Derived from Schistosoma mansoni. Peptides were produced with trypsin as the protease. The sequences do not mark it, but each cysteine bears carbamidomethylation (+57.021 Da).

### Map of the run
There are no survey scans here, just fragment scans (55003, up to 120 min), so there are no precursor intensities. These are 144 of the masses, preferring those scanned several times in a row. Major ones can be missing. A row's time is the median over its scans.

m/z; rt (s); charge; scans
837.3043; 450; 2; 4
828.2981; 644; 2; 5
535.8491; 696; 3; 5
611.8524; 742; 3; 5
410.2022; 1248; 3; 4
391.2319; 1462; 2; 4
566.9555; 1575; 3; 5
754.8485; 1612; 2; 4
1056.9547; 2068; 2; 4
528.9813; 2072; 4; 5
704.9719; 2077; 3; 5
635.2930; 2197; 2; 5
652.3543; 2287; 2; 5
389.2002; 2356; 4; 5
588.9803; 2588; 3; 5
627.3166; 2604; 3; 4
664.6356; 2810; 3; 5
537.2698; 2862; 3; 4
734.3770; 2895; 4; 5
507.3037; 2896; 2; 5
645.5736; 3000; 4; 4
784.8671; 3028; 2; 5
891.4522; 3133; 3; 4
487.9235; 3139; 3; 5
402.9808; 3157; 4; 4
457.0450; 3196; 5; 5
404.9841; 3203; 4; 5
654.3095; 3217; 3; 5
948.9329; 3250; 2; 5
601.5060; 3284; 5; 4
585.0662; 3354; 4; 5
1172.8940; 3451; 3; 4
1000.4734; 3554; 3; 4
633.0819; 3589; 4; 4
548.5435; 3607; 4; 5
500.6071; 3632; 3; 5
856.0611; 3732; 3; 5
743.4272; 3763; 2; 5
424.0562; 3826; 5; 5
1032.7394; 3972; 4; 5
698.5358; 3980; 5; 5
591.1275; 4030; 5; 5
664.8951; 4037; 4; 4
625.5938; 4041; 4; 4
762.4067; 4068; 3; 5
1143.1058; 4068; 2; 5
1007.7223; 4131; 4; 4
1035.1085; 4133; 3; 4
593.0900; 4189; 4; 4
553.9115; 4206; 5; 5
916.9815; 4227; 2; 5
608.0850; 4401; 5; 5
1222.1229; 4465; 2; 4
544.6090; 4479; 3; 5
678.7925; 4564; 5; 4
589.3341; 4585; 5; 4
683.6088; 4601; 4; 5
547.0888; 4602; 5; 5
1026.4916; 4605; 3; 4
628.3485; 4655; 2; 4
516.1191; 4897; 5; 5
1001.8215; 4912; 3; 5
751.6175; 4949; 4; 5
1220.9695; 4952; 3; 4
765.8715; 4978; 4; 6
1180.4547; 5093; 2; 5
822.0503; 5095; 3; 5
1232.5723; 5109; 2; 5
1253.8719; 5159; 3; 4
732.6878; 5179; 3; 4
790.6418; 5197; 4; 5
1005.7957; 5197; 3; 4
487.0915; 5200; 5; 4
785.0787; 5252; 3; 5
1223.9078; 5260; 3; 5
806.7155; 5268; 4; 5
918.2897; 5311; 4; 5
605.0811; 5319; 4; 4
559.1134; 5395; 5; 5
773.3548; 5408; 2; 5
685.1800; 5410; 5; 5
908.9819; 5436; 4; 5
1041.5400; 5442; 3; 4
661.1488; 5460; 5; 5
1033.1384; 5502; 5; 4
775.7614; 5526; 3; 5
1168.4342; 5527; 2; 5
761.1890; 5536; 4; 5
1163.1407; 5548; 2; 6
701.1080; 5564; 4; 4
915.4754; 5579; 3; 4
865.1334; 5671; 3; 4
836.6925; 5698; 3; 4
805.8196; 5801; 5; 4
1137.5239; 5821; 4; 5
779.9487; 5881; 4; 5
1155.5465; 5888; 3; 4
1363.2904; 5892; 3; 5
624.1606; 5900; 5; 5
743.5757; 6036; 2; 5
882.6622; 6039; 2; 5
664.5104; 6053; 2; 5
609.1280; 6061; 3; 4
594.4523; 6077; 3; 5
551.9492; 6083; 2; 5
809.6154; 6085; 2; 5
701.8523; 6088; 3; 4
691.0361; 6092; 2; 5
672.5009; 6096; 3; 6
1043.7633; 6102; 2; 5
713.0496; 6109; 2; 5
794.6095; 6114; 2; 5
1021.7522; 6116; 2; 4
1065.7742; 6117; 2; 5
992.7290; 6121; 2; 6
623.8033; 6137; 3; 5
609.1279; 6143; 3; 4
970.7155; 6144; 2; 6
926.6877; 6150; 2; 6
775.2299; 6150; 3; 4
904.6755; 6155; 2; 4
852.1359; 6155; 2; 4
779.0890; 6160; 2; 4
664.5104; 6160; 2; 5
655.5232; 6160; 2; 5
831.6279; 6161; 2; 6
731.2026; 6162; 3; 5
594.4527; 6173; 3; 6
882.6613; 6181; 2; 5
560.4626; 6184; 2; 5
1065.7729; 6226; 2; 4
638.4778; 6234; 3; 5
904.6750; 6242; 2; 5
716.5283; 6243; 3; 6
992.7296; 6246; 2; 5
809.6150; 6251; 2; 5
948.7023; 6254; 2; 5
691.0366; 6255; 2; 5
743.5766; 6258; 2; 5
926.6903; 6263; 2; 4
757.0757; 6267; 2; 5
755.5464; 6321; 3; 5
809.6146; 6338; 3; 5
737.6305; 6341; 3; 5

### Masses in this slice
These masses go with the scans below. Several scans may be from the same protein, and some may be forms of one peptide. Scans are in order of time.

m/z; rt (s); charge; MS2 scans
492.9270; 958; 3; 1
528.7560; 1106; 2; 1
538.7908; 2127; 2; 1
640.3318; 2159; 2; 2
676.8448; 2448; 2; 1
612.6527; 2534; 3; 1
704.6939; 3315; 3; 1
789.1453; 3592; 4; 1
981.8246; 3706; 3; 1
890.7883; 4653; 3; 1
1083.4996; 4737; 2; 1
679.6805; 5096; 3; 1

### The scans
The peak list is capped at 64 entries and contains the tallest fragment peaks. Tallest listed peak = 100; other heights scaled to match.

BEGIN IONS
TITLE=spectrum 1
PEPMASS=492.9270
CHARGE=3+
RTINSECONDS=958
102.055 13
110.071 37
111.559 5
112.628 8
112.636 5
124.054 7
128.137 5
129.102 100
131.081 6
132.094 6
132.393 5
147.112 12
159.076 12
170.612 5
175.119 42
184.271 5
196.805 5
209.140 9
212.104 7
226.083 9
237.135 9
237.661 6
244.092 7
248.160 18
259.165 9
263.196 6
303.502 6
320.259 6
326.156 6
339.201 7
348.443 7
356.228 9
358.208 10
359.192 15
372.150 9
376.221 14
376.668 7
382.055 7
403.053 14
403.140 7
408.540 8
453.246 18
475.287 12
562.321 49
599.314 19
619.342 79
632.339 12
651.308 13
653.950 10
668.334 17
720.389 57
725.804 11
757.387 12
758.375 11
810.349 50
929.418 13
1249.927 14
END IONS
Annotated peaks:
ion	m/z
E immonium	102.06
y1-H2O	129.10
y1	147.11
y2	248.16
b3-NH3	339.20
b3	356.23
y3-H2O	358.21
y3-NH3	359.19
internal-QNE	372.15
y3	376.22
b4-NH3	453.25
y4	475.29
y5	562.32
b5	599.31
y6	619.34
b6-H2O	668.33
y7	720.39
b7	757.39
Possible peptides:
  KVQNESATGSVQTK | firm, 99%
Protein: Protein pelota homolog (A0A5K4FDV2)

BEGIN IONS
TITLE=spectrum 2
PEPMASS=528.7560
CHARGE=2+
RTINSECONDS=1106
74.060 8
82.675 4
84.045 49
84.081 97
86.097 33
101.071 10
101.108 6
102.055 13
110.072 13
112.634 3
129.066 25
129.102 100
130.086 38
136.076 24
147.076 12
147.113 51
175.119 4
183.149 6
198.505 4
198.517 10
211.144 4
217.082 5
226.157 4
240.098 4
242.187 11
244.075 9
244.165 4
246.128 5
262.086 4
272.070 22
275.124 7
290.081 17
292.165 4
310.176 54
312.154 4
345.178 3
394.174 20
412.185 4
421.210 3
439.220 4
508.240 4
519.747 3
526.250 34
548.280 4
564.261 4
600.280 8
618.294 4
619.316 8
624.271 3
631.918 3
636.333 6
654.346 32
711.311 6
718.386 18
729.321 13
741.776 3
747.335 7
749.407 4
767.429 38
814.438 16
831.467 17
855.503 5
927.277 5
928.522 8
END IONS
Annotated peaks:
ion	m/z
E-H2O immonium	84.05
K-NH3 immonium	84.08
L/I immonium	86.10
K immonium	101.11
a1	102.06
y1-H2O	129.10
y1-NH3	130.09
Y immonium	136.08
y1	147.11
internal-SE	217.08
internal-LK	242.19
a2	262.09
b2-H2O	272.07
b2	290.08
y2-H2O	292.17
y2	310.18
internal-KSE	345.18
y3-H2O	421.21
y3	439.22
y4-H2O	508.24
prec-H2O²⁺	519.75
y4	526.25
b5-H2O	600.28
b5	618.29
y5-H2O	636.33
y5	654.35
b6-H2O	729.32
b6	747.34
y6	767.43
Possible peptides:
  ECLKSEYK | firm, 99%
Protein: ATP synthase subunit epsilon, mitochondrial (A0A3Q0KGX6)

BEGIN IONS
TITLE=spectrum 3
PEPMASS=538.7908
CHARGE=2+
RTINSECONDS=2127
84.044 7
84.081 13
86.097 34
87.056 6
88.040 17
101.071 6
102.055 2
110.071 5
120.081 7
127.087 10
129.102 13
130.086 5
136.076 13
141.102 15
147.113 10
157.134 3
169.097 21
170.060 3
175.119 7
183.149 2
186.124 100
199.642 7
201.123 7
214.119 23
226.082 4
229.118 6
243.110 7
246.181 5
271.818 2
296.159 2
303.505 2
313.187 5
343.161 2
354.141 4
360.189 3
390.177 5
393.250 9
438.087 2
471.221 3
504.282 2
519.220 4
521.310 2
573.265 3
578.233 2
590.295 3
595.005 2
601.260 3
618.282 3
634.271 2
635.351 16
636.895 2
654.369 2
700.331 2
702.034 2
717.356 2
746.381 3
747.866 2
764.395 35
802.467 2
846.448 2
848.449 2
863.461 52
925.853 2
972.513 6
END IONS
Annotated peaks:
ion	m/z
E-H2O immonium	84.04
K-NH3 immonium	84.08
a1	87.06
Q immonium	101.07
E immonium	102.06
F immonium	120.08
y1-H2O	129.10
y1-NH3	130.09
y1	147.11
a2	186.12
internal-VE-CO	201.12
b2	214.12
internal-VE	229.12
internal-NQ	243.11
y2	246.18
b3-NH3	296.16
b3	313.19
internal-VEN	343.16
internal-NQF	390.18
y3	393.25
internal-VENQ	471.22
y4-NH3	504.28
internal-ENQF	519.22
y4	521.31
y5	635.35
y6-H2O	746.38
y6	764.40
y7	863.46
Possible peptides:
  NVVENQFVK | firm, 99%
Protein: Protein pelota homolog (A0A5K4FDV2)

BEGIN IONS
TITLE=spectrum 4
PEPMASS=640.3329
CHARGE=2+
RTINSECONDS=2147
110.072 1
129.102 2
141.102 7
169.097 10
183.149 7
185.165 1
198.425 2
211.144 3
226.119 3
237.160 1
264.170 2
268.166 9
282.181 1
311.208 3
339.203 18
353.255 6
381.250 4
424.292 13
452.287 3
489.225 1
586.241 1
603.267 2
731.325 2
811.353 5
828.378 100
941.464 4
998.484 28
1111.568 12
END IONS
Annotated peaks:
ion	m/z
a2	141.10
b2	169.10
internal-PI-CO	183.15
internal-PI	211.14
internal-PQ	226.12
b3-H2O	264.17
internal-PIG	268.17
b3	282.18
a4	311.21
b4	339.20
internal-PIGI	381.25
a5	424.29
b5	452.29
y4	489.23
y5-NH3	586.24
y5	603.27
y6	731.33
y7-NH3	811.35
y7	828.38
y8	941.46
y9	998.48
y10	1111.57
Possible peptides:
  APIGIPQNCGPR | firm, 99%
Protein: Uncharacterized protein (G4VQN7)

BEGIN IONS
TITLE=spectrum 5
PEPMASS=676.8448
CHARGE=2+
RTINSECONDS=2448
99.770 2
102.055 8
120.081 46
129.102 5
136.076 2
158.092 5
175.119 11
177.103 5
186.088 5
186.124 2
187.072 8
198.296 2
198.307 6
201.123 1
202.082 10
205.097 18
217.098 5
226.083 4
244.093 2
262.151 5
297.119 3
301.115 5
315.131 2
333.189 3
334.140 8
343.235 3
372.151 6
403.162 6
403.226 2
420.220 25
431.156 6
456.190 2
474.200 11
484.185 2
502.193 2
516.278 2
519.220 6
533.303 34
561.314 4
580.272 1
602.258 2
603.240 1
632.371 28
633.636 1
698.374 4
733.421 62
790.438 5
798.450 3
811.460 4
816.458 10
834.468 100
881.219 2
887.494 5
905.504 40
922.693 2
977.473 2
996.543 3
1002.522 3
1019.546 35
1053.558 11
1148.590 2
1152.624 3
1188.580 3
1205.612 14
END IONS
Annotated peaks:
ion	m/z
E immonium	102.06
F immonium	120.08
y1-NH3	158.09
y1	175.12
a2	177.10
internal-NA	186.09
internal-GE	187.07
internal-TV	201.12
b2	205.10
internal-EN-H2O	226.08
internal-EN	244.09
y2	262.15
internal-ENA-H2O	297.12
internal-GEN	301.12
internal-ENA	315.13
y3	333.19
b3	334.14
internal-GENA	372.15
y4	420.22
b4-NH3	431.16
b5-NH3	502.19
y5-NH3	516.28
b5	519.22
y5	533.30
b6-H2O	602.26
b6-NH3	603.24
y6	632.37
y7	733.42
y8-H2O	816.46
y8	834.47
y9-H2O	887.49
y9	905.50
y10-NH3	1002.52
y10	1019.55
y11	1148.59
y12-NH3	1188.58
y12	1205.61
Possible peptides:
  FGENATTVISASR | firm, 99%
Protein: Pre-mRNA-processing factor 19 (A0A5K4F9L9)

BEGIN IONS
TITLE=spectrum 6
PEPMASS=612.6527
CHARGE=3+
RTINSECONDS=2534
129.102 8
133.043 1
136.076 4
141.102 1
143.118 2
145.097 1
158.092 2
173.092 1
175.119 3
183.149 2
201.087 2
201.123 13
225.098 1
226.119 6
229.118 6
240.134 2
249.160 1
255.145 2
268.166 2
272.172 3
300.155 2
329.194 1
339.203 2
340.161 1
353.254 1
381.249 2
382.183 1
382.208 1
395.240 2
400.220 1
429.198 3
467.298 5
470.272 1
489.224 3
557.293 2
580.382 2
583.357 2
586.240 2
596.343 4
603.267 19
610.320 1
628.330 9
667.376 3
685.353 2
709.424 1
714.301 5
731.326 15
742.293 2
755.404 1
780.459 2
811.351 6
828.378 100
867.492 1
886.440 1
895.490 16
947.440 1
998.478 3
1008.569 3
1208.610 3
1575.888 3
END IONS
Relative to scan 4, the neutral mass is about 556.29 Da heavier. Shared peaks include that scan's y4, y5, y6, y7 and y9. Moved by the same mass: that scan's b4 to 895.49 (b9 here), b5 to 1008.57 (b10 here).
Annotated peaks:
ion	m/z
C(cam) immonium	133.04
y1-NH3	158.09
internal-AE-CO	173.09
y1	175.12
internal-AE	201.09
a2	201.12
internal-PQ	226.12
b2	229.12
y2-NH3	255.15
internal-PIG	268.17
y2	272.17
b3	300.16
y3	329.19
internal-IPQ	339.20
internal-PQN	340.16
internal-PIGI	381.25
internal-AEKA	400.22
b4	429.20
y4	489.22
b5	557.29
y5-NH3	586.24
y5	603.27
b6-H2O	610.32
b6	628.33
y6-NH3	714.30
y6	731.33
y7-NH3	811.35
y7	828.38
a9	867.49
b9	895.49
y9	998.48
b10	1008.57
Possible peptides:
  DLAEKAPIGIPQNCGPR | firm, 99%
Protein: Uncharacterized protein (G4VQN7)

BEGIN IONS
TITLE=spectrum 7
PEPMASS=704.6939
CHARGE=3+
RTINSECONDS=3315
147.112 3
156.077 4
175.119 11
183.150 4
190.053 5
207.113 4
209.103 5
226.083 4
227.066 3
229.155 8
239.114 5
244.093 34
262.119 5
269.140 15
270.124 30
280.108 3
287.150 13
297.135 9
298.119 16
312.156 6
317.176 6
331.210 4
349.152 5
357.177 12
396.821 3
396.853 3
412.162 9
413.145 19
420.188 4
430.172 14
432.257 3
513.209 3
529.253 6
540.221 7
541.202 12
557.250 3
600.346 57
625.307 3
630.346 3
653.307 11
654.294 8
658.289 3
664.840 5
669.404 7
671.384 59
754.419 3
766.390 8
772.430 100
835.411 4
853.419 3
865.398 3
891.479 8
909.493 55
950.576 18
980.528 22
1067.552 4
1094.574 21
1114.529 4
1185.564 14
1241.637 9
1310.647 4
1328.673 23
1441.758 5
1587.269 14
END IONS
Annotated peaks:
ion	m/z
y1	175.12
internal-AH	209.10
internal-HT	239.11
internal-DQ	244.09
internal-FN	262.12
a2	287.15
b2-H2O	297.14
b2-NH3	298.12
y3	331.21
internal-SFN	349.15
internal-DQL	357.18
b3-H2O	412.16
b3-NH3	413.15
internal-SFNA	420.19
b3	430.17
y4	432.26
b4-H2O	540.22
b4-NH3	541.20
y6	600.35
b5-H2O	653.31
b5-NH3	654.29
y13²⁺	664.84
y7	671.38
y8-H2O	754.42
b6-H2O	766.39
y8	772.43
b7-H2O	853.42
y9-H2O	891.48
y9	909.49
y10	980.53
y11	1094.57
b9-H2O	1114.53
b10-H2O	1185.56
y12	1241.64
y13	1328.67
y14	1441.76
Possible peptides:
  QWDQLISFNAHTAPATGVR | firm, 98%
Protein: Pre-mRNA-processing factor 19 (A0A5K4F9L9)

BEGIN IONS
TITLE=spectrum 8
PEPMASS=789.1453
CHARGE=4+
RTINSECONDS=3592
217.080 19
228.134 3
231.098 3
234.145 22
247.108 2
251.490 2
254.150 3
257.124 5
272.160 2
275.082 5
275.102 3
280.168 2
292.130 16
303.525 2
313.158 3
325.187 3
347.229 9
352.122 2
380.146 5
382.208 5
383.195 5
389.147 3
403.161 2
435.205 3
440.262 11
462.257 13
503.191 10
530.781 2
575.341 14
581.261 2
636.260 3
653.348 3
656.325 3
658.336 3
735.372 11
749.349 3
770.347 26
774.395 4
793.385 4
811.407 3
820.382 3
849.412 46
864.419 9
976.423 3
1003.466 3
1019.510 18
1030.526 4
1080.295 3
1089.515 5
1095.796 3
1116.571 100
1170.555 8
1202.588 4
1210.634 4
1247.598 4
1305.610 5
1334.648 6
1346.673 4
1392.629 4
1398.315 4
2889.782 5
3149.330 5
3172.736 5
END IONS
Annotated peaks:
ion	m/z
internal-IN	228.13
y2	234.15
b3-H2O	254.15
internal-QQ	257.12
b3	272.16
internal-NC	275.08
internal-YQ	292.13
y3	347.23
internal-SEY	380.15
internal-PGIN	382.21
b4-H2O	383.20
internal-CLD	389.15
y4	462.26
internal-NCLD	503.19
y5	575.34
y6	735.37
b7	820.38
y7	849.41
y9	1019.51
y10	1116.57
y11	1247.60
y12	1334.65
Possible peptides:
  AISEYQQLANHVGLHSASMPGINCLDISK | good, 90%
Protein: Pre-mRNA-processing factor 19 (A0A5K4F9L9)

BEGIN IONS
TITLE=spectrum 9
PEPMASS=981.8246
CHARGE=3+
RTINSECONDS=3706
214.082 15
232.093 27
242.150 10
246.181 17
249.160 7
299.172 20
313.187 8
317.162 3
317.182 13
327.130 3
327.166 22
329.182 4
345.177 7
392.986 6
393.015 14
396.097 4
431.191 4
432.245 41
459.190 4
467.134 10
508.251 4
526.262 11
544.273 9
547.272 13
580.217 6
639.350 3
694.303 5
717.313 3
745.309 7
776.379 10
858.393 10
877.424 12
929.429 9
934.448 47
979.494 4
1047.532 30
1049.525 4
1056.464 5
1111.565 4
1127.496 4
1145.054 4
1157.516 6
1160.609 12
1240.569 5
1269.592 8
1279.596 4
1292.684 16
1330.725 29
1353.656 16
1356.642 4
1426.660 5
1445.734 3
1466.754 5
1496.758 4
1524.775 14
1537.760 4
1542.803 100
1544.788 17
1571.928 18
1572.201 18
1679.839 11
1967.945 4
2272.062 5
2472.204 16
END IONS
Annotated peaks:
ion	m/z
b3-H2O	214.08
b3	232.09
internal-IQ	242.15
y2	246.18
internal-IQA	313.19
a4	317.18
b4-H2O	327.17
internal-SIQ	329.18
b4	345.18
y4	432.25
b6-H2O	526.26
b6	544.27
y5	547.27
b7-H2O	639.35
y8	776.38
y9	877.42
y10	934.45
y11	1047.53
y12	1160.61
y14	1330.73
y16	1542.80
Possible peptides:
  SGSIQALTCAQFHPDGLILGTGTADGEVK | firm, 99%
Protein: Pre-mRNA-processing factor 19 (A0A5K4F9L9)

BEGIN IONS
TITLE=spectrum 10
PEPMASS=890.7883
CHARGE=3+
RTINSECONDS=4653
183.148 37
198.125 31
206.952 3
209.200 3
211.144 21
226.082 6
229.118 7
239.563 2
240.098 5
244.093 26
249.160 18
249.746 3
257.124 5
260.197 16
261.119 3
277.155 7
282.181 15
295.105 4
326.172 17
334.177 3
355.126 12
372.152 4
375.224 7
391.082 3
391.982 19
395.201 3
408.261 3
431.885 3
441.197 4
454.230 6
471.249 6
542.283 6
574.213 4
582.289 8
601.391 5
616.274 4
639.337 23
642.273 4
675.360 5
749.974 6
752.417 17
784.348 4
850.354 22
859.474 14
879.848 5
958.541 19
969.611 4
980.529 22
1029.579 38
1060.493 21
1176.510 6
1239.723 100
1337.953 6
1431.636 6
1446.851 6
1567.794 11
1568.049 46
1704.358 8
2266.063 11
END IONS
Annotated peaks:
ion	m/z
a2	249.16
y2	260.20
b2	277.16
internal-PLA	282.18
internal-DPI	326.17
b3	334.18
internal-DQQ	372.15
y3	375.22
internal-DPID	441.20
internal-PIDQ	454.23
internal-PIDQQ	582.29
y5	601.39
b6-H2O	616.27
internal-PLAVEE	639.34
b8	850.35
y7	859.47
y8	958.54
y9	1029.58
b10	1060.49
y11	1239.72
b13	1431.64
Possible peptides:
  YLGENGTDPIDQQPLAVEELIDIK | good, 90%
Protein: Pre-mRNA-processing factor 19 (A0A5K4F9L9)

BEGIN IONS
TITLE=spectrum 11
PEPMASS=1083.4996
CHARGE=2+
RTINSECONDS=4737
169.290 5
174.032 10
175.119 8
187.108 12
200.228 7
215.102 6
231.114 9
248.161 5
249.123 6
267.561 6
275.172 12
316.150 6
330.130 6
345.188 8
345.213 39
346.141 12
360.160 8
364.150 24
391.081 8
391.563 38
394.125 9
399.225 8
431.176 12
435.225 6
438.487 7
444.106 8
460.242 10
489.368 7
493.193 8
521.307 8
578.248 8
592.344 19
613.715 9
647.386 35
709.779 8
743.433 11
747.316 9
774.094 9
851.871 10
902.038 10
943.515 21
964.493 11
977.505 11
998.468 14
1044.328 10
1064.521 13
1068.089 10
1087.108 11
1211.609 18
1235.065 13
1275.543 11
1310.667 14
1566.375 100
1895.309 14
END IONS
Annotated peaks:
ion	m/z
y2-NH3	187.11
b2-H2O	231.11
b2	249.12
y3	275.17
internal-TDV	316.15
internal-DVD	330.13
b3-H2O	346.14
b3	364.15
internal-DYD	394.13
internal-TDVD	431.18
internal-DVDY	493.19
y5	521.31
b5	578.25
y6	592.34
y10	977.51
y12	1211.61
y13	1310.67
Possible peptides:
  FTDVDYDVFSDAAQAFVAGK | good, 90%
Protein: GPI alpha-1,4-mannosyltransferase I, catalytic subunit (A0A3Q0KLF1)
Likely co-fragmented peptide: VMGMGQNMGYDAQNDAYVDMIEAGIIDPTK (3+), giving y2 248.16, y3 345.21, y4 460.24, y7 743.43, y9 943.52

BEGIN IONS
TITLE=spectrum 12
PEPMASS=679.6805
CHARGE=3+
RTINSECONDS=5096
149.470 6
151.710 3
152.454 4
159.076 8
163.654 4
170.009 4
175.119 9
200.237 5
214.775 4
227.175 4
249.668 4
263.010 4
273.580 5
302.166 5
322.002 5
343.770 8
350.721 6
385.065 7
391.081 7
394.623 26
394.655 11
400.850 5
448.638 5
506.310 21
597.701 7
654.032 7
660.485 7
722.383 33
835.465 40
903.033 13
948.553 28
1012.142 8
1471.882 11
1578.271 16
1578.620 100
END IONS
Annotated peaks:
ion	m/z
b2	159.08
y1	175.12
y5-H2O²⁺	302.17
y4	506.31
y6	722.38
y7	835.47
y8	948.55
Possible peptides:
  SAADACAIDTLLITDALFR | good, 90%
Protein: Protein pelota homolog (A0A5K4FDV2)

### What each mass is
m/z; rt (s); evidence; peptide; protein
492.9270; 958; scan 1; KVQNESATGSVQTK; Protein pelota homolog (A0A5K4FDV2)
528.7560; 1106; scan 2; ECLKSEYK; ATP synthase subunit epsilon, mitochondrial (A0A3Q0KGX6)
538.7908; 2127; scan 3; NVVENQFVK; Protein pelota homolog (A0A5K4FDV2)
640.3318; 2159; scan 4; APIGIPQNCGPR; Uncharacterized protein (G4VQN7)
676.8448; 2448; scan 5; FGENATTVISASR; Pre-mRNA-processing factor 19 (A0A5K4F9L9)
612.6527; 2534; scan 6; DLAEKAPIGIPQNCGPR; Uncharacterized protein (G4VQN7)
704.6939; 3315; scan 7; QWDQLISFNAHTAPATGVR; Pre-mRNA-processing factor 19 (A0A5K4F9L9)
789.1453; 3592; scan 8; AISEYQQLANHVGLHSASMPGINCLDISK; Pre-mRNA-processing factor 19 (A0A5K4F9L9)
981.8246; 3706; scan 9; SGSIQALTCAQFHPDGLILGTGTADGEVK; Pre-mRNA-processing factor 19 (A0A5K4F9L9)
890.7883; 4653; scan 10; YLGENGTDPIDQQPLAVEELIDIK; Pre-mRNA-processing factor 19 (A0A5K4F9L9)
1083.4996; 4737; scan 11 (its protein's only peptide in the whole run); FTDVDYDVFSDAAQAFVAGK; GPI alpha-1,4-mannosyltransferase I, catalytic subunit (A0A3Q0KLF1) (rests on one peptide)
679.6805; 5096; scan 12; SAADACAIDTLLITDALFR; Protein pelota homolog (A0A5K4FDV2)

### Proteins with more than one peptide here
- Scans 1, 3 and 12: 3 peptides of Protein pelota homolog (A0A5K4FDV2). These scans cover residues 46-59, 87-95 and 302-320 of its 388 residues.
- Scans 4 and 6: 2 peptides of Uncharacterized protein (G4VQN7). These scans cover residues 32-48 of its 70 residues.
- Scans 5, 7, 8, 9 and 10: 5 peptides of Pre-mRNA-processing factor 19 (A0A5K4F9L9). These scans cover residues 33-56, 224-252, 371-399 and 494-525 of its 534 residues.